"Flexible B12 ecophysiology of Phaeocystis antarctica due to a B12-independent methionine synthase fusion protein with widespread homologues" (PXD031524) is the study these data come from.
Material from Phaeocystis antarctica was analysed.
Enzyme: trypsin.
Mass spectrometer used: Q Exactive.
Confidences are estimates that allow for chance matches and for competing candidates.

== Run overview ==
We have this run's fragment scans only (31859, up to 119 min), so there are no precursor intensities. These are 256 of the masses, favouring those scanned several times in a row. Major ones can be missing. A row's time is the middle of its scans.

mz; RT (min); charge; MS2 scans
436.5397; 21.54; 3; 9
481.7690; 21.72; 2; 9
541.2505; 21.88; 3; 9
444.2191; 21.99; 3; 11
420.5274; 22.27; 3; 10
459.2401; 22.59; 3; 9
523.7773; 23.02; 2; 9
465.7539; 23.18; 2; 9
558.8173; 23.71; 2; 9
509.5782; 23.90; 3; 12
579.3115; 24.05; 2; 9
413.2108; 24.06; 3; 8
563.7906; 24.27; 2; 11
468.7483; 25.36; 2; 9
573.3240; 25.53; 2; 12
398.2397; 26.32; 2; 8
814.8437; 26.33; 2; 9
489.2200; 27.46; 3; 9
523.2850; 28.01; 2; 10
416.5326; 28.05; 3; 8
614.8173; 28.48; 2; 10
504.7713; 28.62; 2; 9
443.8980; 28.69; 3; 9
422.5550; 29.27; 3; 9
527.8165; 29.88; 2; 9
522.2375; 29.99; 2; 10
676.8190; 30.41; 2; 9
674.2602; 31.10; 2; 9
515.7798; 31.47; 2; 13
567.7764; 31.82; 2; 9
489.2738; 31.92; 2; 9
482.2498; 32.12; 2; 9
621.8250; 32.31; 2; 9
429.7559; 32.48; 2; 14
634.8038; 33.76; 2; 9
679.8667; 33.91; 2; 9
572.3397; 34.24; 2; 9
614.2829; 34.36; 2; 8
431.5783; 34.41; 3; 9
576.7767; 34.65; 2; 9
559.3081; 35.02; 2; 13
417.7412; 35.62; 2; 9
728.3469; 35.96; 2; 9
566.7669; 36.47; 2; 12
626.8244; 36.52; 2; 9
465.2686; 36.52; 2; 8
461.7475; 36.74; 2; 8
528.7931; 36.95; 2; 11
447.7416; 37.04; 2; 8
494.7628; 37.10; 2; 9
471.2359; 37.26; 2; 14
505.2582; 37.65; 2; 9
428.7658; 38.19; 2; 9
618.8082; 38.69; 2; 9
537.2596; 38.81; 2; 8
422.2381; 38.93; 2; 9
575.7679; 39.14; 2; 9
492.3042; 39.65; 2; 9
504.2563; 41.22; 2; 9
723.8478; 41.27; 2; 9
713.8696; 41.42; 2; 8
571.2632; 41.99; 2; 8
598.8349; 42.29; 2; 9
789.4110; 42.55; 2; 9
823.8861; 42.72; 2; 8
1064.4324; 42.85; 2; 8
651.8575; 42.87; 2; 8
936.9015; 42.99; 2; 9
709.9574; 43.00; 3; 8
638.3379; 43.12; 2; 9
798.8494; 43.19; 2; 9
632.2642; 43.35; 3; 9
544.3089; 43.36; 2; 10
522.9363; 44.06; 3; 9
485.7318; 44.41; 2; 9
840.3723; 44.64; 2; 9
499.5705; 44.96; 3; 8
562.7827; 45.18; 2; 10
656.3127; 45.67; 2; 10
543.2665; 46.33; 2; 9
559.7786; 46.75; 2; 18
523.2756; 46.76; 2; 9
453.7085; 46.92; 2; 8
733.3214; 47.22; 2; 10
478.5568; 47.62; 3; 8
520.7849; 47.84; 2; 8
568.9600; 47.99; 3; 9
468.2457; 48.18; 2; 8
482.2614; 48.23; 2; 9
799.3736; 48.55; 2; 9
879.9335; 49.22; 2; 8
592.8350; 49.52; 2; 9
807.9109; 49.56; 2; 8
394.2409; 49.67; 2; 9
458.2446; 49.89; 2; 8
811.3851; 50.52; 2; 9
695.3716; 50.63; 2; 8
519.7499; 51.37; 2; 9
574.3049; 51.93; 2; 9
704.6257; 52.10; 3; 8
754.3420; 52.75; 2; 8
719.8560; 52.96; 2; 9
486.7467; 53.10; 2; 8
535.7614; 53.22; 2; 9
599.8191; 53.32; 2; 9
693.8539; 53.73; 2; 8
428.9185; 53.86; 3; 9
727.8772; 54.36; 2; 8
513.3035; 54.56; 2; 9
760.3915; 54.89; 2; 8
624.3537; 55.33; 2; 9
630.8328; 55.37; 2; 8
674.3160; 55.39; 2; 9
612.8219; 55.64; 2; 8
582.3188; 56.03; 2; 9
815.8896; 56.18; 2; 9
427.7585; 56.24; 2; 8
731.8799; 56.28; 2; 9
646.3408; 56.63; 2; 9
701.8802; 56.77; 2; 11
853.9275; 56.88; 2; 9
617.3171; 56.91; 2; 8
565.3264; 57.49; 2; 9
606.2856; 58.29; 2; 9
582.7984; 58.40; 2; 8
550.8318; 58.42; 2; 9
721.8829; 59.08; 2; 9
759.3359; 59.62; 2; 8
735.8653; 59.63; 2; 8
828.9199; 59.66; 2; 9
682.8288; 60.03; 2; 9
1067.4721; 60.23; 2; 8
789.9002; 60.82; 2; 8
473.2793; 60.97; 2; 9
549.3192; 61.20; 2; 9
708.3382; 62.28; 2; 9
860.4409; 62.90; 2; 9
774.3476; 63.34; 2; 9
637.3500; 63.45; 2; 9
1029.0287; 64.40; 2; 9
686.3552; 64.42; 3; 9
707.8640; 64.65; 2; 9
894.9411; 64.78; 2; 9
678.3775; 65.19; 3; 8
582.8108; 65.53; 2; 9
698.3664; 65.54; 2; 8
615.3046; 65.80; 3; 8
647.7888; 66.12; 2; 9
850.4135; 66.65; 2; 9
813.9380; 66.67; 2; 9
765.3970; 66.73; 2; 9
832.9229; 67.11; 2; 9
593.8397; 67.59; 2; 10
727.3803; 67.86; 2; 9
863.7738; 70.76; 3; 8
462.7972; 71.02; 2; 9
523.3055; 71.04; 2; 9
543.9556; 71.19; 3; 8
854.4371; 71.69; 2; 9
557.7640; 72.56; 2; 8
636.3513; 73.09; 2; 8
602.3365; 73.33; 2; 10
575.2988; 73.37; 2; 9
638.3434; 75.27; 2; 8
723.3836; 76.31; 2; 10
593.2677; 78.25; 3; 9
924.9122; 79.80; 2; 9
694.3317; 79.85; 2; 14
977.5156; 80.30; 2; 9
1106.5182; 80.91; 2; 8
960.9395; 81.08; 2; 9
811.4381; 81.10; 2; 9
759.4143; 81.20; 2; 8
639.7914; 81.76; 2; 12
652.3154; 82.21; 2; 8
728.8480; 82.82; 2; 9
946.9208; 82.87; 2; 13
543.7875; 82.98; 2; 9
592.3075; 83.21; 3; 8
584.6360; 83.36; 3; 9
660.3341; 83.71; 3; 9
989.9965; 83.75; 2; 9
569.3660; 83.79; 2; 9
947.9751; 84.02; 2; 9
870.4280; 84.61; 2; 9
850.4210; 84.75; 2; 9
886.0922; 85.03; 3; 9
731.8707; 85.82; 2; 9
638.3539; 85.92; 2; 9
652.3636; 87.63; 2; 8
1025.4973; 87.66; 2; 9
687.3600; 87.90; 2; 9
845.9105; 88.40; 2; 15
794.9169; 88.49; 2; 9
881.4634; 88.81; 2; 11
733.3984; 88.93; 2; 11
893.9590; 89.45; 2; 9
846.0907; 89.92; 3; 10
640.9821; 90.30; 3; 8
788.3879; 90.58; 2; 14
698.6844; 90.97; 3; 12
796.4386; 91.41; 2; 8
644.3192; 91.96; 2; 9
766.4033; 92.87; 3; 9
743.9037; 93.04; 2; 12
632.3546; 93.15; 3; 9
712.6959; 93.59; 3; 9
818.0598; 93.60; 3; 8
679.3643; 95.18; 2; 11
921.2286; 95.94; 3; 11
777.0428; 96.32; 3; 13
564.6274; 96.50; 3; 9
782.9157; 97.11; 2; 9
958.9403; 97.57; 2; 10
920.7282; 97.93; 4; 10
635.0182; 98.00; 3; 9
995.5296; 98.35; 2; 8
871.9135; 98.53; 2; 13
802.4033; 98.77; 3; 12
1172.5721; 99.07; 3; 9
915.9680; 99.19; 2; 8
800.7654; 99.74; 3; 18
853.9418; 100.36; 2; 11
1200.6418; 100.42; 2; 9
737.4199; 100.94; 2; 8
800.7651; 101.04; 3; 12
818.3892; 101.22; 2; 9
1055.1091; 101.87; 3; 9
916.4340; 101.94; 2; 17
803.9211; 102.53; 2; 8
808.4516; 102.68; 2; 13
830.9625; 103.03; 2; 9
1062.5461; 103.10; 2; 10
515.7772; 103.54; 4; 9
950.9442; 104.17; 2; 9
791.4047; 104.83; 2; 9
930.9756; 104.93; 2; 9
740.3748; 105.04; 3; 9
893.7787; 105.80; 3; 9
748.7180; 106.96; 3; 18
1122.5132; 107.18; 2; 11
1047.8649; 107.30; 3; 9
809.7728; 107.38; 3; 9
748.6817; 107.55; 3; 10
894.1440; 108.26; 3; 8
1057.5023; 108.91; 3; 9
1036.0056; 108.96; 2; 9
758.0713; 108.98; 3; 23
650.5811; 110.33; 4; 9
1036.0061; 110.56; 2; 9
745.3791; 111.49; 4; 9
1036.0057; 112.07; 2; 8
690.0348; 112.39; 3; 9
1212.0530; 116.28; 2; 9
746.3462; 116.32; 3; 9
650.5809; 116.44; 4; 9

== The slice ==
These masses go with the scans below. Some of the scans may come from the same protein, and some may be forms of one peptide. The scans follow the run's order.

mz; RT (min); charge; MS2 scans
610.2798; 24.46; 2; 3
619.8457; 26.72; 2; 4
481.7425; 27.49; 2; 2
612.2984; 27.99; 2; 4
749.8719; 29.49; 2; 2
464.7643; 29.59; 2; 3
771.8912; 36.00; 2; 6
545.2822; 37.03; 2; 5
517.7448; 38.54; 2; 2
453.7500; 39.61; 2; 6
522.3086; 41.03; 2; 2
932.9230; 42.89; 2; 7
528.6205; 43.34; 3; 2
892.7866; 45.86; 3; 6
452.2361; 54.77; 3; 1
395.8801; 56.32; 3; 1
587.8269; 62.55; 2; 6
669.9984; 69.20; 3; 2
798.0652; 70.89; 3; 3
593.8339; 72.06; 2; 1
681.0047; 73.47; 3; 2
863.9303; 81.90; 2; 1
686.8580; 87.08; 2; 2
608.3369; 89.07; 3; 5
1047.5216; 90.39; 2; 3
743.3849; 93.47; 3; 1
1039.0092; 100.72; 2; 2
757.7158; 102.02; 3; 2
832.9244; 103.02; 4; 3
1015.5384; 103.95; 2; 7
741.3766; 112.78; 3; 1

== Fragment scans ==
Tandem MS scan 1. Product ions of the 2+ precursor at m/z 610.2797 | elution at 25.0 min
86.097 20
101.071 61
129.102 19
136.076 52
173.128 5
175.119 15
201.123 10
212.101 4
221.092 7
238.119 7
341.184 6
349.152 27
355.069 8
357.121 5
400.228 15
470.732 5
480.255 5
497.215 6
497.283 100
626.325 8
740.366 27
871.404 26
Matched peaks: [(175.119, "y1"), (400.228, "y4"), (497.283, "y5"), (626.325, "y6"), (740.366, "y7"), (871.404, "y8"), (221.092, "b2"), (349.152, "b3"), (480.255, "y5-NH3"), (101.071, "imm(Q)"), (136.076, "imm(Y)")]
Potential peptides:
* YGQMNEPPGAR | 99%
Source protein: ATP synthase subunit beta (atpB, G9FI98)

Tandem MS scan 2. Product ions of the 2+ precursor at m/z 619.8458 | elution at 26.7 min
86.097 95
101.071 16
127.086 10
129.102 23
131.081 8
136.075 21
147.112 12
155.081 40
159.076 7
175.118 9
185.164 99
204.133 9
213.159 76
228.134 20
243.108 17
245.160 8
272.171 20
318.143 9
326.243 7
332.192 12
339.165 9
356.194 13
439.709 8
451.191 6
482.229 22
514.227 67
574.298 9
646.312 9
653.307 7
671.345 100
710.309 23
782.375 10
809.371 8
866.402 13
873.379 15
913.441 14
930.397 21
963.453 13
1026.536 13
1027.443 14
Matched peaks: [(147.112, "y1"), (204.133, "y2"), (332.192, "y4"), (574.298, "y7"), (671.345, "y8"), (913.441, "y10"), (1026.536, "y11"), (213.159, "b2"), (326.243, "b3"), (129.102, "y1-H2O"), (782.375, "y9-NH3"), (185.164, "a2"), (127.086, "PG-CO internal"), (155.081, "PG internal"), (228.134, "LN internal"), (243.108, "NQ internal"), (356.194, "LNQ internal"), (86.097, "imm(L/I)"), (101.071, "imm(Q)")]
Potential peptides:
* IVLNQPGGQGAGK | 99%
Source protein: Ras-related protein Rab-11A (PANT1444_LOCUS3461, A0A7S0HF93)

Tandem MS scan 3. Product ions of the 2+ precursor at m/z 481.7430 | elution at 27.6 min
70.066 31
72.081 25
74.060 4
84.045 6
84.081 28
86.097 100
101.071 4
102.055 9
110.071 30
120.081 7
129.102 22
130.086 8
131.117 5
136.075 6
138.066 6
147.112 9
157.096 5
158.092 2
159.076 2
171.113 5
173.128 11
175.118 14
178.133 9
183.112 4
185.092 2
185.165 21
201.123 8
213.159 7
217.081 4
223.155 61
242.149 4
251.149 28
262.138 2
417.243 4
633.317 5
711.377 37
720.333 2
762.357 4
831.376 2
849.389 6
Matched peaks: [(175.118, "y1"), (417.243, "y3"), (633.317, "y5"), (762.357, "y6"), (849.389, "y7"), (201.123, "b2"), (158.092, "y1-NH3"), (831.376, "y7-H2O"), (183.112, "b2-H2O"), (173.128, "a2"), (74.060, "imm(T)"), (84.045, "imm(E-H2O)"), (86.097, "imm(L/I)"), (102.055, "imm(E)")]
Potential peptides:
* LSETDIER | 99%
Source protein: Molecular chaperone DnaK (PANT1444_LOCUS8561, A0A7S0EIE2)

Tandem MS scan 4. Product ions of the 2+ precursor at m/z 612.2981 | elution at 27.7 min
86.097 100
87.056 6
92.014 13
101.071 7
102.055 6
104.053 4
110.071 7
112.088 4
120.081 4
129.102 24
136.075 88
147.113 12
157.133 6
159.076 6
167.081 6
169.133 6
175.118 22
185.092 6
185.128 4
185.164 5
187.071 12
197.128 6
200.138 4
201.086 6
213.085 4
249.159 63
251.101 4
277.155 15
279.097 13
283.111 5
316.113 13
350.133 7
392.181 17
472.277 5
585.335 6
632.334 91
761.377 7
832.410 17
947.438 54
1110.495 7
Matched peaks: [(175.118, "y1"), (632.334, "y6"), (761.377, "y7"), (832.410, "y8"), (947.438, "y9"), (1110.495, "y10"), (277.155, "b2"), (392.181, "b3"), (249.159, "a2"), (159.076, "DA-CO internal"), (169.133, "PV-CO internal"), (187.071, "DA internal"), (197.128, "PV internal"), (201.086, "AE internal"), (251.101, "YD-CO internal"), (279.097, "YD internal"), (316.113, "DAE internal"), (350.133, "YDA internal"), (86.097, "imm(L/I)"), (102.055, "imm(E)"), (112.088, "imm(R-NH3)"), (136.075, "imm(Y)")]
Potential peptides:
* LYDAEPVSSSR | 99%
Source protein: Protein kinase domain-containing protein (PANT1444_LOCUS18607, A0A7S0HZJ0)

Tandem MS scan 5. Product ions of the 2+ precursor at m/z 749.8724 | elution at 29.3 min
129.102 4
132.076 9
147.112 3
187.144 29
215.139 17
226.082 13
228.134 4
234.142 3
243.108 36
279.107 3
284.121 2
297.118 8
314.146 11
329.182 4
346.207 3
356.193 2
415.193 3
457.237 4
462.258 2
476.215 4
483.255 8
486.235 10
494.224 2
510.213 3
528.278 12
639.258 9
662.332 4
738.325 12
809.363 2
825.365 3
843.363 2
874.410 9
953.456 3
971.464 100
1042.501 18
Matched peaks: [(147.112, "y1"), (234.142, "y2"), (462.258, "y4"), (662.332, "y6"), (874.410, "y8"), (971.464, "y9"), (486.235, "y9++"), (1042.501, "y10"), (215.139, "b2"), (329.182, "b3"), (457.237, "b4"), (528.278, "b5"), (129.102, "y1-H2O"), (953.456, "y9-H2O"), (187.144, "a2"), (228.134, "LN internal"), (243.108, "NQ internal"), (284.121, "PDA internal"), (314.146, "NQA internal"), (356.193, "LNQ internal"), (510.213, "PPDAE internal"), (639.258, "PPDAEE internal")]
Potential peptides:
* TLNQAPPDAEEVSK | 99%
Source protein: Eukaryotic translation initiation factor 5A (PANT1444_LOCUS20093, A0A6T7TZ18)

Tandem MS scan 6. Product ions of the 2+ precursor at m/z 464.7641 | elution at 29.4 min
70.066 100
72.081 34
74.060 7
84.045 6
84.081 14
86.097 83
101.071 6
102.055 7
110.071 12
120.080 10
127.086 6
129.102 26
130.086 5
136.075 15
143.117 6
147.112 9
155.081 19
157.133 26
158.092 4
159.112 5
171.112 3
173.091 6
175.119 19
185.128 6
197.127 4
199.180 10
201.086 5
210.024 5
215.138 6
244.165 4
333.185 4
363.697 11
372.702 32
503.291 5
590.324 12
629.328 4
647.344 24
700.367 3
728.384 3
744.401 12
Matched peaks: [(175.119, "y1"), (333.185, "y3"), (503.291, "y5"), (590.324, "y6"), (647.344, "y7"), (744.401, "y8"), (372.702, "y8++"), (185.128, "b2"), (158.092, "y1-NH3"), (629.328, "y7-H2O"), (363.697, "y8-H2O++"), (157.133, "a2"), (127.086, "PG-CO internal"), (143.117, "GI-CO internal"), (155.081, "PG internal"), (171.112, "GI internal"), (70.066, "imm(P)"), (86.097, "imm(L/I)")]
Potential peptides:
* ALPGSGISAR | 99%
Source protein: Uncharacterized protein (PANT1444_LOCUS3506, A0A7S0E563)

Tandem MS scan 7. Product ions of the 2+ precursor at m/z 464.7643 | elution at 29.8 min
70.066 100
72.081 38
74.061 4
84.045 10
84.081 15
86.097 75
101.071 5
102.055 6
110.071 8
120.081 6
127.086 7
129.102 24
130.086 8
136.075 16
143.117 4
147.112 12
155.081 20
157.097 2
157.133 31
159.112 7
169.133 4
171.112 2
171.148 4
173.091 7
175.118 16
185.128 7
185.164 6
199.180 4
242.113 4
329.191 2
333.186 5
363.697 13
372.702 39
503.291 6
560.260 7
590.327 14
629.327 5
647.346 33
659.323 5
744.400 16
The same precursor as scan 6 and at about the same time. The peaks in common include scan 6's b2, y1, y3, y5, y6, y7, y8 and y8++.
Matched peaks: [(175.118, "y1"), (333.186, "y3"), (503.291, "y5"), (590.327, "y6"), (647.346, "y7"), (744.400, "y8"), (372.702, "y8++"), (185.128, "b2"), (363.697, "y8-H2O++"), (157.133, "a2"), (127.086, "PG-CO internal"), (143.117, "GI-CO internal"), (155.081, "PG internal"), (171.112, "GI internal"), (242.113, "PGS internal"), (70.066, "imm(P)"), (86.097, "imm(L/I)")]
Potential peptides:
* ALPGSGISAR | 99%
Source protein: Uncharacterized protein (PANT1444_LOCUS3506, A0A7S0E563)

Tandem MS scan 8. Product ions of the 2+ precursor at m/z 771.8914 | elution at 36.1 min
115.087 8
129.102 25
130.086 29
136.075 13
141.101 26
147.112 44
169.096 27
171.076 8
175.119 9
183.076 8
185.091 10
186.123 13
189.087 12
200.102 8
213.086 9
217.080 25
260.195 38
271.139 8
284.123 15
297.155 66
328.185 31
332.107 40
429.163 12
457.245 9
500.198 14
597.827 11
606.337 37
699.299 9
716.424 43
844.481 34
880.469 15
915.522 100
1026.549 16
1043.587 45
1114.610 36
Matched peaks: [(147.112, "y1"), (260.195, "y2"), (716.424, "y6"), (844.481, "y7"), (915.522, "y8"), (1043.587, "y9"), (1114.610, "y10"), (606.337, "y11++"), (217.080, "b2"), (332.107, "b3"), (429.163, "b4"), (500.198, "b5"), (699.299, "b7"), (129.102, "y1-H2O"), (130.086, "y1-NH3"), (1026.549, "y9-NH3"), (597.827, "y11-NH3++"), (189.087, "a2"), (141.101, "PA-CO internal"), (169.096, "PA internal"), (185.091, "DP-CO internal"), (200.102, "AQ internal"), (213.086, "DP internal"), (271.139, "AQA internal"), (284.123, "DPA internal"), (297.155, "PAQ internal")]
Potential peptides:
* TDDPAQAQSQQILK | 99%
Source protein: Membrane insertase YidC/Oxa/ALB C-terminal domain-containing protein (PANT1444_LOCUS7230, A0A7S0ED68)

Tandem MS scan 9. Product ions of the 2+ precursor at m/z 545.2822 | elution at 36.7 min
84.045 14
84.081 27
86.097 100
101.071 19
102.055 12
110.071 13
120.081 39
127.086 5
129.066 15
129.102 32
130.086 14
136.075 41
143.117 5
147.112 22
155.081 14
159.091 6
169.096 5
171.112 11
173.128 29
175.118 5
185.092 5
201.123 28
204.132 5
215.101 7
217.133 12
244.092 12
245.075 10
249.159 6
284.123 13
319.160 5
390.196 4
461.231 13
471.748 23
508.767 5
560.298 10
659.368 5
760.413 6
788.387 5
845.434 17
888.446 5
Matched peaks: [(147.112, "y1"), (319.160, "y3"), (390.196, "y4"), (461.231, "y5"), (560.298, "y6"), (659.368, "y7"), (845.434, "y9"), (471.748, "y10++"), (129.102, "y1-H2O"), (130.086, "y1-NH3"), (217.133, "a2"), (244.092, "AGD internal"), (284.123, "PGE internal"), (84.045, "imm(E-H2O)"), (84.081, "imm(K-NH3)"), (102.055, "imm(E)"), (120.081, "imm(F)")]
Potential peptides:
* FPGEVVAAGDK | 99%
Source protein: Glyceraldehyde-3-phosphate dehydrogenase (PANT1444_LOCUS2241, A0A7S0E1T7)

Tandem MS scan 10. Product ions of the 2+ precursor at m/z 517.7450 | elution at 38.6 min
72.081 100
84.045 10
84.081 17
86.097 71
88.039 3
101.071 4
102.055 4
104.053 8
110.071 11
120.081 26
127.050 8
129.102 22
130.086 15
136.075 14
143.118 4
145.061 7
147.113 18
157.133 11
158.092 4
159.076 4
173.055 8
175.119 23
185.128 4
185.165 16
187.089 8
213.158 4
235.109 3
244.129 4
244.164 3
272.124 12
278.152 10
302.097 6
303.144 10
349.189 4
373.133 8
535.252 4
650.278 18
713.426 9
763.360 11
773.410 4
Matched peaks: [(147.113, "y1"), (278.152, "y2"), (349.189, "y3"), (535.252, "y5"), (650.278, "y6"), (763.360, "y7"), (173.055, "b2"), (272.124, "b3"), (129.102, "y1-H2O"), (130.086, "y1-NH3"), (145.061, "a2"), (244.129, "a3"), (185.165, "VL-CO internal"), (213.158, "VL internal"), (302.097, "DAD internal"), (373.133, "DADA internal"), (72.081, "imm(V)"), (84.081, "imm(K-NH3)"), (86.097, "imm(L/I)"), (88.039, "imm(D)"), (104.053, "imm(M)")]
Potential peptides:
* GDVLDADAMK | 99%
Source protein: FAD-dependent oxidoreductase domain-containing protein 1 (PANT1444_LOCUS49, A0A7S0DV94)

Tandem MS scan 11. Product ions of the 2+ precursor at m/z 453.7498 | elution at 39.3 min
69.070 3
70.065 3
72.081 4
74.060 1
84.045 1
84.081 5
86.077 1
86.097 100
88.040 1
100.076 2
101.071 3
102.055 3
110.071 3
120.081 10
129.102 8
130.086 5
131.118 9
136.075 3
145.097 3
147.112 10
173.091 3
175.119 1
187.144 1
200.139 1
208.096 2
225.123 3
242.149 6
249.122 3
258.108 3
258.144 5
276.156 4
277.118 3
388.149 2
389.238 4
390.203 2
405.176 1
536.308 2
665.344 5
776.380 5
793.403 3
Matched peaks: [(147.112, "y1"), (276.156, "y2"), (389.238, "y3"), (536.308, "y4"), (665.344, "y5"), (793.403, "y6"), (242.149, "b2"), (129.102, "y1-H2O"), (130.086, "y1-NH3"), (258.144, "y2-H2O"), (776.380, "y6-NH3"), (225.123, "b2-NH3"), (249.122, "EF-CO internal"), (258.108, "QE internal"), (277.118, "EF internal"), (390.203, "EFL internal"), (405.176, "QEF internal"), (84.045, "imm(E-H2O)"), (84.081, "imm(K-NH3)"), (86.097, "imm(L/I)"), (101.071, "imm(Q)"), (102.055, "imm(E)"), (120.081, "imm(F)")]
Potential peptides:
* IQEFLEK | 99%
Source protein: Eukaryotic translation initiation factor 5A (PANT1444_LOCUS20093, A0A6T7TZ18)

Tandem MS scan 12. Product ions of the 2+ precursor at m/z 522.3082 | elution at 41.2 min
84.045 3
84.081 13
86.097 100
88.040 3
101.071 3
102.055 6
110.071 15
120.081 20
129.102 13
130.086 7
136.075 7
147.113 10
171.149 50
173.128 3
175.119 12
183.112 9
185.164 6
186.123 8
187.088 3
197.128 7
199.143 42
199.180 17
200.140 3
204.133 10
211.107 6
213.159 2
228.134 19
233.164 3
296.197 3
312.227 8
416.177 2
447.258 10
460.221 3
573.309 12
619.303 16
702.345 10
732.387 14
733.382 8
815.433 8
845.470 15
Matched peaks: [(147.113, "y1"), (204.133, "y2"), (447.258, "y5"), (619.303, "y7"), (732.387, "y8"), (845.470, "y9"), (199.143, "b2"), (312.227, "b3"), (129.102, "y1-H2O"), (130.086, "y1-NH3"), (186.123, "y2-H2O"), (171.149, "a2"), (185.164, "VI-CO internal"), (213.159, "VI internal"), (84.081, "imm(K-NH3)"), (86.097, "imm(L/I)"), (88.040, "imm(D)")]
Potential peptides:
* VVIIGDSGVGK | 99%
Source protein: Ras-related protein Rab-11A (PANT1444_LOCUS3461, A0A7S0HF93)

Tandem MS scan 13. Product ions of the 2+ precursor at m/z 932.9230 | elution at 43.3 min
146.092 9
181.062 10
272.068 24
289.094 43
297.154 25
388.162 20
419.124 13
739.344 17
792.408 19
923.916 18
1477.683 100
Matched peaks: [(1477.683, "y12"), (739.344, "y12++"), (388.162, "b4"), (923.916, "parent-H2O++"), (289.094, "C[+57.0215]AG internal")]
Potential peptides:
* VC[+57.0215]AGC[+57.0215]ASC[+57.0215]RYVSFSLK | 60%
Source protein: Uncharacterized protein (PANT1444_LOCUS16043, A0A7S0F3G6), if the peptide is right

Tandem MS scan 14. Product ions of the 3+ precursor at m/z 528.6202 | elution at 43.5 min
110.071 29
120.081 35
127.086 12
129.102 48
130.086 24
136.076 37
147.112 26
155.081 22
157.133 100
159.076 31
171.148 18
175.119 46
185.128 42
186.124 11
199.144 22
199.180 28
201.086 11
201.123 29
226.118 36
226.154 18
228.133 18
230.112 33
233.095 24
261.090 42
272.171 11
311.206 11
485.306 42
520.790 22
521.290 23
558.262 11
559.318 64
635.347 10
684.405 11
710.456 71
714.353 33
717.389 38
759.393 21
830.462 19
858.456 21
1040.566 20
Matched peaks: [(147.112, "y1"), (485.306, "y4"), (710.456, "y6"), (1040.566, "y9"), (520.790, "y9++"), (185.128, "b2"), (129.102, "y1-H2O"), (130.086, "y1-NH3"), (157.133, "a2"), (521.290, "y9++ isotope")]
Potential peptides:
* ALMEVSQDPKPQIK | 90%
Source protein: ABC transporter domain-containing protein (PANT1444_LOCUS2850, A0A7S0E200)

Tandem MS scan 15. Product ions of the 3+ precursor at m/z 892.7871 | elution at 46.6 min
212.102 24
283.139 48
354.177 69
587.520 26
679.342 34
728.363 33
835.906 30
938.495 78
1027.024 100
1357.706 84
Matched peaks: [(728.363, "y7"), (938.495, "y9"), (1357.706, "y13"), (679.342, "y13++"), (835.906, "y16++"), (1027.024, "y20++"), (212.102, "PN internal"), (283.139, "APN internal"), (354.177, "APNA internal")]
Potential peptides:
* AQAPNAAPLTAPTDPQGHPLPSSNPAR | 60%
Source protein: Protein kinase domain-containing protein (PANT1444_LOCUS18607, A0A7S0HZJ0), if the peptide is right

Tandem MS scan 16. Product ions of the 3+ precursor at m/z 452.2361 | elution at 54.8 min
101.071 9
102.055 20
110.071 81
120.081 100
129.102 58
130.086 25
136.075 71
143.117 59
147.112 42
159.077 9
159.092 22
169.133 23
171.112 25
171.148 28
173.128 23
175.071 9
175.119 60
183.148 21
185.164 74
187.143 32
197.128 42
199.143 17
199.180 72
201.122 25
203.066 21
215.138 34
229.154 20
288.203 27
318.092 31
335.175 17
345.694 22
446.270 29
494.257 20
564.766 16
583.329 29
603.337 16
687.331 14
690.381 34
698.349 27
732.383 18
Matched peaks: [(175.119, "y1"), (446.270, "y4"), (583.329, "y5"), (698.349, "y6"), (564.766, "y10++"), (199.180, "a2"), (318.092, "SDD internal"), (110.071, "imm(H)")]
Potential peptides:
* LLSDDLDHSLAR | 90%
Source protein: Uncharacterized protein (PANT1444_LOCUS3506, A0A7S0E563)

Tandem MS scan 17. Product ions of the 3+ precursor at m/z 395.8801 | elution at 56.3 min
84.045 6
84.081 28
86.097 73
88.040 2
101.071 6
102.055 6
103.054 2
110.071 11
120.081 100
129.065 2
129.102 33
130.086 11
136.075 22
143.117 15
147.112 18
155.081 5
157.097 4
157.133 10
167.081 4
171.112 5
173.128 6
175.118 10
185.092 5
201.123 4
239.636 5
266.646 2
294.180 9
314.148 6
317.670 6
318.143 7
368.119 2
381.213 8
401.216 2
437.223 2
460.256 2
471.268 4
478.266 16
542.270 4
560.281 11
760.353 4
Matched peaks: [(147.112, "y1"), (760.353, "y6"), (437.223, "y7++"), (129.065, "b2"), (129.102, "y1-H2O"), (130.086, "y1-NH3"), (101.071, "a2"), (143.117, "GI-CO internal"), (171.112, "GI internal"), (368.119, "DDH internal"), (84.081, "imm(K-NH3)"), (86.097, "imm(L/I)"), (88.040, "imm(D)"), (110.071, "imm(H)"), (120.081, "imm(F)")]
Potential peptides:
* AGIALDDHFVK | 90%
Source protein: Glyceraldehyde-3-phosphate dehydrogenase (PANT1444_LOCUS2241, A0A7S0E1T7)

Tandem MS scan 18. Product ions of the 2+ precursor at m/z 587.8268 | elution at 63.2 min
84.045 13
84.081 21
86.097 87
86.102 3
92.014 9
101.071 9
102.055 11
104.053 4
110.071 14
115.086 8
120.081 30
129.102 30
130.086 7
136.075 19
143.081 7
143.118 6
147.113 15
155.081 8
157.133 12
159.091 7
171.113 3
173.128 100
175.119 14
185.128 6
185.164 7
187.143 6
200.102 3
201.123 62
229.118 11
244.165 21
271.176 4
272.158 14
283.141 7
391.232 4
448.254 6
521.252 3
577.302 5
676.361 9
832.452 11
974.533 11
Matched peaks: [(147.113, "y1"), (244.165, "y2"), (391.232, "y3"), (448.254, "y4"), (577.302, "y5"), (676.361, "y6"), (832.452, "y8"), (974.533, "y10"), (201.123, "b2"), (272.158, "b3"), (129.102, "y1-H2O"), (130.086, "y1-NH3"), (173.128, "a2"), (115.086, "AA-CO internal"), (143.081, "AA internal"), (157.133, "IA-CO internal"), (185.128, "IA internal"), (200.102, "AAG internal"), (229.118, "VE internal"), (84.045, "imm(E-H2O)"), (84.081, "imm(K-NH3)"), (86.097, "imm(L/I)"), (102.055, "imm(E)"), (120.081, "imm(F)")]
Potential peptides:
* SIAAGVVEGFPK | 99%
Source protein: ABC transporter domain-containing protein (PANT1444_LOCUS2850, A0A7S0E200)

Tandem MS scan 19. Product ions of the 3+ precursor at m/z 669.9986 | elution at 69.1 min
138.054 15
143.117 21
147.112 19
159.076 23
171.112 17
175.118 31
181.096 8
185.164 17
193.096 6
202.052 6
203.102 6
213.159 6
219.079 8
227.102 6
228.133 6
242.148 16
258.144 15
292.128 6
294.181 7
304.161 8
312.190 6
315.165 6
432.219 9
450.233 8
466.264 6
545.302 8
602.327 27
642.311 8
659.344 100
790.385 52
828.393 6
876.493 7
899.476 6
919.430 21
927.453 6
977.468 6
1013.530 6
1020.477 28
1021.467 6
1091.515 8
Matched peaks: [(175.118, "y1"), (304.161, "y2"), (432.219, "y3"), (545.302, "y4"), (602.327, "y5"), (659.344, "y6"), (790.385, "y7"), (919.430, "y8"), (1020.477, "y9"), (1091.515, "y10"), (159.076, "b2"), (258.144, "b3"), (315.165, "b4"), (143.117, "AV-CO internal"), (171.112, "AV internal"), (228.133, "AVG internal"), (242.148, "LQ internal"), (292.128, "YQ internal"), (294.181, "PTL-H2O internal"), (312.190, "PTL internal")]
Potential peptides:
* SAVGYQPTLATEMGGLQER | 99%
Source protein: ATP synthase subunit beta (atpB, G9FI98)

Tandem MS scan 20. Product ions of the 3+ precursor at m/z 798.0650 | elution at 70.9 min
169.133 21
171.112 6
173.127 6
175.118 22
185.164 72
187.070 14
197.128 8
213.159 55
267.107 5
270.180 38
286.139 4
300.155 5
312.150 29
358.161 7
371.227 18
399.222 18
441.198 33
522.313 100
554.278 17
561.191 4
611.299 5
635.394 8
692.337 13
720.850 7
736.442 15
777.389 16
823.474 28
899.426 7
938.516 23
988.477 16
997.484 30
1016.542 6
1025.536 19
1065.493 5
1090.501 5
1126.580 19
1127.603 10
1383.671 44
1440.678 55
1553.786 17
Matched peaks: [(175.118, "y1"), (522.313, "y4"), (635.394, "y5"), (736.442, "y6"), (823.474, "y7"), (1025.536, "y9"), (1126.580, "y10"), (1383.671, "y12"), (692.337, "y12++"), (1440.678, "y13"), (720.850, "y13++"), (1553.786, "y14"), (777.389, "y14++"), (899.426, "y16++"), (997.484, "y18++"), (1090.501, "y20++"), (213.159, "b2"), (270.180, "b3"), (399.222, "b4"), (988.477, "y18-H2O++"), (185.164, "a2"), (371.227, "a4"), (169.133, "PV-CO internal"), (171.112, "LG internal"), (187.070, "GE internal"), (197.128, "PV internal"), (300.155, "LGE internal"), (358.161, "DEL internal"), (441.198, "EPVD internal"), (554.278, "PVDEL internal"), (611.299, "PVDELG internal")]
Potential peptides:
* VLGEPVDELGPC[+57.0215]TSDSTLPIHR | 99%
Source protein: ATP synthase subunit beta (atpB, G9FI98)

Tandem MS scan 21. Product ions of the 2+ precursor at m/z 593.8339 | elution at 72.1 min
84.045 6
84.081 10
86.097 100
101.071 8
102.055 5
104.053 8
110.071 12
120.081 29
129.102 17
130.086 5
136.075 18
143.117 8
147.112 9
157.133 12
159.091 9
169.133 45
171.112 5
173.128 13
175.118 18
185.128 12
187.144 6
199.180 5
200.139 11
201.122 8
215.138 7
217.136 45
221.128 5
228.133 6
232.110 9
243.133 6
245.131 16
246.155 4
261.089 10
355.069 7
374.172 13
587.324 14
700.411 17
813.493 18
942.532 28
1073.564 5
Matched peaks: [(175.118, "y1"), (246.155, "y2"), (587.324, "y5"), (700.411, "y6"), (813.493, "y7"), (942.532, "y8"), (1073.564, "y9"), (245.131, "b2"), (374.172, "b3"), (217.136, "a2"), (157.133, "IA-CO internal"), (185.128, "IA internal"), (200.139, "IN-CO internal"), (215.138, "EL-CO internal"), (228.133, "IN internal"), (243.133, "EL internal"), (261.089, "ME internal"), (84.045, "imm(E-H2O)"), (86.097, "imm(L/I)"), (102.055, "imm(E)"), (104.053, "imm(M)")]
Potential peptides:
* IMELINNIAR | 99%
Source protein: ATP synthase subunit beta (atpB, G9FI98)

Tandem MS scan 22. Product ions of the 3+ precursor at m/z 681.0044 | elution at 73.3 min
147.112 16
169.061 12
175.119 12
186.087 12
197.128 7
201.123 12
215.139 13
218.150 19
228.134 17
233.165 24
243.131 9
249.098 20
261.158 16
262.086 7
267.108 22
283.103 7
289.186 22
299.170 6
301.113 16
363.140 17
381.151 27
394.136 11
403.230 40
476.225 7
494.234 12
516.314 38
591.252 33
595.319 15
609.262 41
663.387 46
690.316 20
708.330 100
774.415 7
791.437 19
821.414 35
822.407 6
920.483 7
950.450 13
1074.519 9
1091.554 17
Matched peaks: none
Potential peptides: no confident match

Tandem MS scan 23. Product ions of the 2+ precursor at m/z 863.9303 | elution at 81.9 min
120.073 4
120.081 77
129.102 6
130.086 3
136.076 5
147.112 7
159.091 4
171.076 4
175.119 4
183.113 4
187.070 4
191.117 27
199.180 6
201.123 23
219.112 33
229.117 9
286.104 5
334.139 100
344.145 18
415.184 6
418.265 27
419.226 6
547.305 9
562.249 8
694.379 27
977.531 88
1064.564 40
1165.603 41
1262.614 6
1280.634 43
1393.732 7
Matched peaks: [(147.112, "y1"), (418.265, "y4"), (547.305, "y5"), (694.379, "y6"), (977.531, "y9"), (1064.564, "y10"), (1165.603, "y11"), (1280.634, "y12"), (1393.732, "y13"), (219.112, "b2"), (334.139, "b3"), (562.249, "b5"), (129.102, "y1-H2O"), (130.086, "y1-NH3"), (1262.614, "y12-H2O"), (191.117, "a2"), (187.070, "AD internal"), (201.123, "DL-CO internal"), (229.117, "DL internal"), (344.145, "DLD internal"), (415.184, "ADLD internal"), (120.081, "imm(F)")]
Potential peptides:
* FADLDTSPSVFETGIK | 99%
Source protein: ATP synthase subunit beta (atpB, G9FI98)

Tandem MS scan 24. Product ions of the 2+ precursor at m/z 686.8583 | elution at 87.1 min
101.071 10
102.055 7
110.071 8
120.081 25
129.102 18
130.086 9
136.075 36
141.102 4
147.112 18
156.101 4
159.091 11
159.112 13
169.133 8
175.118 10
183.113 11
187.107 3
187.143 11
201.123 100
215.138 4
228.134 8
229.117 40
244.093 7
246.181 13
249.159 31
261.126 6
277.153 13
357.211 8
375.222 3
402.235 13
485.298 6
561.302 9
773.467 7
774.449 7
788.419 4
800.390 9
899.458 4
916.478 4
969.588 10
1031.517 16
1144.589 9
Matched peaks: [(147.112, "y1"), (246.181, "y2"), (375.222, "y3"), (561.302, "y4"), (788.419, "y6"), (916.478, "y7"), (1031.517, "y8"), (1144.589, "y9"), (229.117, "b2"), (129.102, "y1-H2O"), (130.086, "y1-NH3"), (357.211, "y3-H2O"), (899.458, "y7-NH3"), (201.123, "a2"), (228.134, "NL internal"), (244.093, "DQ internal"), (101.071, "imm(Q)"), (102.055, "imm(E)"), (159.091, "imm(W)")]
Potential peptides:
* DILDQNLWEVK | 99%
Source protein: Protein kinase domain-containing protein (PANT1444_LOCUS18607, A0A7S0HZJ0)

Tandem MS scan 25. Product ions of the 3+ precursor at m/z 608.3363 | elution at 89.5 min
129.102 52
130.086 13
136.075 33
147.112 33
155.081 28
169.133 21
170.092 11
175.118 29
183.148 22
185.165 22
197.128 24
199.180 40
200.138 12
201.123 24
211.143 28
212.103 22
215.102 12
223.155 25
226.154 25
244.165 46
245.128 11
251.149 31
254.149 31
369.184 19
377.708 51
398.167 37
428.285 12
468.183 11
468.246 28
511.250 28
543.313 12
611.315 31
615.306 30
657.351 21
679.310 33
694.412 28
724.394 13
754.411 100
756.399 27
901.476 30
Matched peaks: [(147.112, "y1"), (244.165, "y2"), (543.313, "y5"), (657.351, "y6"), (754.411, "y7"), (377.708, "y7++"), (901.476, "y8"), (694.412, "b7"), (129.102, "y1-H2O"), (130.086, "y1-NH3"), (226.154, "y2-H2O"), (199.180, "a2"), (254.149, "GPV internal"), (398.167, "PNGE internal"), (511.250, "PNGEL internal")]
Potential peptides:
* IIGPVVDVEFPNGELPK | 90%
Source protein: ATP synthase subunit beta (atpB, G9FI98)

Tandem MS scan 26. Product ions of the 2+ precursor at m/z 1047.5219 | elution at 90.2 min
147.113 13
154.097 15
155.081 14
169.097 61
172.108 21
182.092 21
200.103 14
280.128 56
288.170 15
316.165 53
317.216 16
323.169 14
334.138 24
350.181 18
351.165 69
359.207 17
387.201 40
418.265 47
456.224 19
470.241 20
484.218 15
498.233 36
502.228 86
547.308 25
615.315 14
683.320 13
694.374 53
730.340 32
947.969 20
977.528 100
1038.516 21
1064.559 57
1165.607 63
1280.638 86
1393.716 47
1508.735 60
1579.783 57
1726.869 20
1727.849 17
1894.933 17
Relative to scan 23, the neutral mass is about 367.18 Da heavier. The peaks in common include that scan's y4, y5, y6, y9, y10, y11, y12 and y13.
Matched peaks: [(147.113, "y1"), (317.216, "y3"), (418.265, "y4"), (547.308, "y5"), (694.374, "y6"), (977.528, "y9"), (1064.559, "y10"), (1165.607, "y11"), (1280.638, "y12"), (1393.716, "y13"), (1508.735, "y14"), (1579.783, "y15"), (1894.933, "y18"), (947.969, "y18++"), (200.103, "b2"), (182.092, "b2-H2O"), (280.128, "b3-NH3"), (350.181, "b4-H2O"), (351.165, "b4-NH3"), (498.233, "b5-NH3"), (683.320, "b7-H2O"), (172.108, "a2"), (1038.516, "parent-H2O++"), (169.097, "AP internal"), (316.165, "PAF internal"), (334.138, "FAD internal"), (387.201, "APAF internal"), (502.228, "PAFAD internal"), (615.315, "PAFADL internal")]
Potential peptides:
* QAPAFADLDTSPSVFETGIK | 99%
Source protein: ATP synthase subunit beta (atpB, G9FI98)

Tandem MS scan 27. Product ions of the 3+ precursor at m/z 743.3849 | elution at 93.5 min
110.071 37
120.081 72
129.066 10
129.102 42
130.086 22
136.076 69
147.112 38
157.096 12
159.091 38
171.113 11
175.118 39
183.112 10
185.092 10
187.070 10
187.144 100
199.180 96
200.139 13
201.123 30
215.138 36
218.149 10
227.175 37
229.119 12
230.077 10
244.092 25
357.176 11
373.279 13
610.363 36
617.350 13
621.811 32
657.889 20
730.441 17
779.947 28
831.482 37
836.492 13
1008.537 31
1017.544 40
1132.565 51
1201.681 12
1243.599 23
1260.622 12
Matched peaks: [(147.112, "y1"), (373.279, "y3"), (187.144, "y3++"), (617.350, "y5"), (730.441, "y6"), (831.482, "y7"), (1017.544, "y9"), (1132.565, "y10"), (1260.622, "y11"), (171.113, "b2"), (129.102, "y1-H2O"), (130.086, "y1-NH3"), (1243.599, "y11-NH3"), (621.811, "y11-H2O++"), (183.112, "SI-H2O internal"), (187.070, "GE internal"), (199.180, "LL-CO internal"), (201.123, "SI internal"), (215.138, "TL internal"), (227.175, "LL internal"), (229.119, "DL internal"), (244.092, "QD internal"), (357.176, "IQD internal"), (120.081, "imm(F)")]
Potential peptides:
* VAQFTAFSIQDGETLEDLLK picked at isotope +3 | 90%
Source protein: Calponin-homology (CH) domain-containing protein (PANT1444_LOCUS2998, A0A7S0E3S0)

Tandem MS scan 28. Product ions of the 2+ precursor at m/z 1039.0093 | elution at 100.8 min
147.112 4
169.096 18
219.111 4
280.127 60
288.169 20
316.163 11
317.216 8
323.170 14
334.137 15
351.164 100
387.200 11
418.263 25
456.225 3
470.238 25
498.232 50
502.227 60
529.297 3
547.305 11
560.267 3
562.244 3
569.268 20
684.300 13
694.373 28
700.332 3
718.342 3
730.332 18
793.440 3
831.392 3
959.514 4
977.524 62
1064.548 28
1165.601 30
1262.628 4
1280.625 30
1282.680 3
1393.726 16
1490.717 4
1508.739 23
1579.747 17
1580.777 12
Relative to scan 26, this peptide measures about 17.03 Da lighter. Shared peaks include that scan's y4, y5, y6, y9, y10, y11, y12 and y14.
Matched peaks: [(147.112, "y1"), (317.216, "y3"), (418.263, "y4"), (547.305, "y5"), (694.373, "y6"), (793.440, "y7"), (977.524, "y9"), (1064.548, "y10"), (1165.601, "y11"), (1280.625, "y12"), (1508.739, "y14"), (280.127, "b3"), (351.164, "b4"), (498.232, "b5"), (569.268, "b6"), (684.300, "b7"), (529.297, "y5-H2O"), (959.514, "y9-H2O"), (1262.628, "y12-H2O"), (1490.717, "y14-H2O"), (334.137, "b4-NH3"), (323.170, "a4"), (470.238, "a5"), (169.096, "AP internal"), (219.111, "AF internal"), (316.163, "PAF internal"), (387.200, "APAF internal"), (502.227, "PAFAD internal"), (560.267, "PSVFE internal")]
Potential peptides:
* [-17.0265]-QAPAFADLDTSPSVFETGIK | 99%
Source protein: ATP synthase subunit beta (atpB, G9FI98)

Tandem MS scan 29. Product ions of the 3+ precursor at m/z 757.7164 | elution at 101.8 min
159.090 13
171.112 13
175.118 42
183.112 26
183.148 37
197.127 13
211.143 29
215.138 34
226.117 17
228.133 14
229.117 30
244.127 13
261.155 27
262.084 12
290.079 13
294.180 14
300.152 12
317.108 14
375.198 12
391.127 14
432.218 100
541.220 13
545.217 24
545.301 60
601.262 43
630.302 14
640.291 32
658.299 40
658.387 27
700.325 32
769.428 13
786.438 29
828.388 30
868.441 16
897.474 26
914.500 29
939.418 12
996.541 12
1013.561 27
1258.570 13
Matched peaks: [(261.155, "y2"), (375.198, "y3"), (432.218, "y4"), (545.301, "y5"), (658.387, "y6"), (786.438, "y7"), (914.500, "y8"), (1013.561, "y9"), (171.112, "b2"), (658.299, "b7"), (868.441, "b9"), (1258.570, "b12"), (244.127, "y2-NH3"), (769.428, "y7-NH3"), (897.474, "y8-NH3"), (996.541, "y9-NH3"), (541.220, "b6-H2O"), (640.291, "b7-H2O"), (630.302, "a7"), (183.148, "PI-CO internal"), (197.127, "VP internal"), (211.143, "PI internal"), (215.138, "IT internal"), (228.133, "VQ internal"), (229.117, "EV internal"), (262.084, "TC[+57.0215] internal"), (290.079, "C[+57.0215]E internal"), (317.108, "GSGD internal"), (391.127, "TC[+57.0215]E internal"), (601.262, "PITC[+57.0215]E internal"), (700.325, "PITC[+57.0215]EV internal")]
Potential peptides:
* IGSGDEVPITC[+57.0215]EVQQLLGNNK | 99%
Source protein: ATP synthase subunit beta (atpB, G9FI98)

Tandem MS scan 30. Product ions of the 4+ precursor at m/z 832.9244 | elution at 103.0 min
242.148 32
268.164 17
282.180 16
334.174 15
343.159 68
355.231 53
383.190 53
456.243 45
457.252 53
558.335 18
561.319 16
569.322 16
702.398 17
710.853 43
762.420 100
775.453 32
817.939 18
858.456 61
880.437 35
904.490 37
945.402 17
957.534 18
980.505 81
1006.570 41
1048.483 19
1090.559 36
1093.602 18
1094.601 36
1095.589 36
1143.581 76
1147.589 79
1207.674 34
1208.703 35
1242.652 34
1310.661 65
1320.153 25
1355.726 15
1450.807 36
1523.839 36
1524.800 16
Matched peaks: [(558.335, "y5"), (858.456, "y7"), (957.534, "y8"), (1143.581, "y10"), (1242.652, "y11"), (1355.726, "y12"), (1523.839, "y14"), (762.420, "y14++"), (334.174, "b3"), (817.939, "y15-NH3++"), (268.164, "PAV internal"), (282.180, "PAI internal"), (383.190, "PAVD internal")]
Potential peptides:
* GIYPAVDPLDSTSTM[+15.9949]LQPAIVGEVHYAIAQR | 90%
Source protein: ATP synthase subunit beta (atpB, G9FI98)

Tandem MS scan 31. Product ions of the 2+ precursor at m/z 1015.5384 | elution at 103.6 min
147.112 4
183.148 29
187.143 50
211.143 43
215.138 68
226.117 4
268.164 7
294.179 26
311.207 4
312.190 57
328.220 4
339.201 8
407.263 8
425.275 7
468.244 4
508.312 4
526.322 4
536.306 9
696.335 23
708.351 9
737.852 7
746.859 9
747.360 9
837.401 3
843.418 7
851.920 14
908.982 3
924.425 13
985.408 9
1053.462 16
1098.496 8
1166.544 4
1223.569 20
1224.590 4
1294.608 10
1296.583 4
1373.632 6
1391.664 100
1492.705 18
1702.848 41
Matched peaks: none
Potential peptides: no reliable match

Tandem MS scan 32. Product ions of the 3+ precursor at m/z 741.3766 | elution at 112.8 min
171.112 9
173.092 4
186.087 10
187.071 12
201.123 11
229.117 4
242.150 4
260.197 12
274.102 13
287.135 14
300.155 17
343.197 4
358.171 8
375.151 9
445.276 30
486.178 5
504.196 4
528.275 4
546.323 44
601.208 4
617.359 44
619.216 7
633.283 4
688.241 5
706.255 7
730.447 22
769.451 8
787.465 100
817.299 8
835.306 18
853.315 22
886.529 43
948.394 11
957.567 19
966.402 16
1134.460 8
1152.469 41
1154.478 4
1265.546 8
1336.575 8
Matched peaks: [(260.197, "y2"), (445.276, "y4"), (546.323, "y5"), (617.359, "y6"), (730.447, "y7"), (787.465, "y8"), (886.529, "y9"), (957.567, "y10"), (274.102, "b3"), (375.151, "b4"), (504.196, "b5"), (619.216, "b6"), (706.255, "b7"), (853.315, "b8"), (966.402, "b9"), (1152.469, "b11"), (1265.546, "b12"), (1336.575, "b13"), (769.451, "y8-H2O"), (486.178, "b5-H2O"), (601.208, "b6-H2O"), (688.241, "b7-H2O"), (835.306, "b8-H2O"), (948.394, "b9-H2O"), (1134.460, "b11-H2O"), (171.112, "AV internal"), (173.092, "AT internal"), (186.087, "GQ internal"), (187.071, "GE internal"), (201.123, "DL-CO internal"), (229.117, "DL internal"), (242.150, "QI internal"), (287.135, "TGQ internal"), (300.155, "IAD internal"), (343.197, "GLAT internal"), (358.171, "ATGQ internal")]
Potential peptides:
* SGETEDSFIADLAVGLATGQIK | 99%
Source protein: phosphopyruvate hydratase (PANT1444_LOCUS16982, A0A7S0HRZ2)

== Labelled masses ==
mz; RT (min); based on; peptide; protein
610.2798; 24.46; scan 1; YGQMNEPPGAR; atpB
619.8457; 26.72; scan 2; IVLNQPGGQGAGK; Ras-related protein Rab-11A (A0A7S0HF93)
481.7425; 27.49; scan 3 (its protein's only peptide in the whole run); LSETDIER; Molecular chaperone DnaK (A0A7S0EIE2) (rests on one peptide)
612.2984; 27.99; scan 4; LYDAEPVSSSR; Protein kinase domain-containing protein (A0A7S0HZJ0)
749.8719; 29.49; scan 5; TLNQAPPDAEEVSK; Eukaryotic translation initiation factor 5A (A0A6T7TZ18)
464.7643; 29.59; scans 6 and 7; ALPGSGISAR; Uncharacterized protein (A0A7S0E563)
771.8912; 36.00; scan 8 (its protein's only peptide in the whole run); TDDPAQAQSQQILK; Membrane insertase YidC/Oxa/ALB C-terminal domain-containing protein (A0A7S0ED68) (rests on one peptide)
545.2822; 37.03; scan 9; FPGEVVAAGDK; Glyceraldehyde-3-phosphate dehydrogenase (A0A7S0E1T7)
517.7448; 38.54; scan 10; GDVLDADAMK; FAD-dependent oxidoreductase domain-containing protein 1 (A0A7S0DV94)
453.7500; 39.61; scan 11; IQEFLEK; Eukaryotic translation initiation factor 5A (A0A6T7TZ18)
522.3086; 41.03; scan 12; VVIIGDSGVGK; Ras-related protein Rab-11A (A0A7S0HF93)
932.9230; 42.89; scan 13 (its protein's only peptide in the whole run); VC[+57.0215]AGC[+57.0215]ASC[+57.0215]RYVSFSLK (uncertain); Uncharacterized protein (A0A7S0F3G6), if the peptide is right (rests on one peptide)
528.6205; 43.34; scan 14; ALMEVSQDPKPQIK; ABC transporter domain-containing protein (A0A7S0E200)
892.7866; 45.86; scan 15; AQAPNAAPLTAPTDPQGHPLPSSNPAR (uncertain); Protein kinase domain-containing protein (A0A7S0HZJ0), if the peptide is right
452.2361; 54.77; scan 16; LLSDDLDHSLAR; Uncharacterized protein (A0A7S0E563)
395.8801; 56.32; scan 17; AGIALDDHFVK; Glyceraldehyde-3-phosphate dehydrogenase (A0A7S0E1T7)
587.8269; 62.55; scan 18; SIAAGVVEGFPK; ABC transporter domain-containing protein (A0A7S0E200)
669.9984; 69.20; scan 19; SAVGYQPTLATEMGGLQER; atpB
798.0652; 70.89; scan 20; VLGEPVDELGPC[+57.0215]TSDSTLPIHR; atpB
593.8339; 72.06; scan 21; IMELINNIAR; atpB
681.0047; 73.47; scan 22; unassigned; -
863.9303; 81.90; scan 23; FADLDTSPSVFETGIK; atpB
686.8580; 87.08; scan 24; DILDQNLWEVK; Protein kinase domain-containing protein (A0A7S0HZJ0)
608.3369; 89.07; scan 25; IIGPVVDVEFPNGELPK; atpB
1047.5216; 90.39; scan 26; QAPAFADLDTSPSVFETGIK; atpB
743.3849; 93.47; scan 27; VAQFTAFSIQDGETLEDLLK picked at isotope +3; Calponin-homology (CH) domain-containing protein (A0A7S0E3S0)
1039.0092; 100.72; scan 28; [-17.0265]-QAPAFADLDTSPSVFETGIK; atpB
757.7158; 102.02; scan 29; IGSGDEVPITC[+57.0215]EVQQLLGNNK; atpB
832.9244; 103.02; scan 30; GIYPAVDPLDSTSTM[+15.9949]LQPAIVGEVHYAIAQR; atpB
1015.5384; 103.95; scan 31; unassigned; -
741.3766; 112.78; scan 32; SGETEDSFIADLAVGLATGQIK; phosphopyruvate hydratase (A0A7S0HRZ2)

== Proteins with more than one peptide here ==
- Scans 1, 19, 20, 21, 23, 25, 26, 28, 29 and 30: 9 peptides of ATP synthase subunit beta (atpB, G9FI98). These scans cover residues 14-30, 37-57, 97-138, 166-175, 220-230, 278-296 and 344-374 of its 475 residues.
- Scans 2 and 12: 2 peptides of Ras-related protein Rab-11A (PANT1444_LOCUS3461, A0A7S0HF93). These scans cover residues 26-36 and 208-220 of its 226 residues.
- Scans 4 and 24: 2 peptides of Protein kinase domain-containing protein (PANT1444_LOCUS18607, A0A7S0HZJ0). These scans cover residues 104-114 and 214-224 of its 597 residues. Scan 15 may belong here too.
- Scans 5 and 11: 2 peptides of Eukaryotic translation initiation factor 5A (PANT1444_LOCUS20093, A0A6T7TZ18). These scans cover residues 120-133 and 135-141 of its 166 residues.
- Scans 6, 7 and 16: 2 peptides of Uncharacterized protein (PANT1444_LOCUS3506, A0A7S0E563). These scans cover residues 57-66 and 78-89 of its 148 residues.
- Scans 9 and 17: 2 peptides of Glyceraldehyde-3-phosphate dehydrogenase (PANT1444_LOCUS2241, A0A7S0E1T7). These scans cover residues 55-65 and 297-307 of its 330 residues.
- Scans 14 and 18: 2 peptides of ABC transporter domain-containing protein (PANT1444_LOCUS2850, A0A7S0E200). These scans cover residues 171-184 and 466-477 of its 566 residues.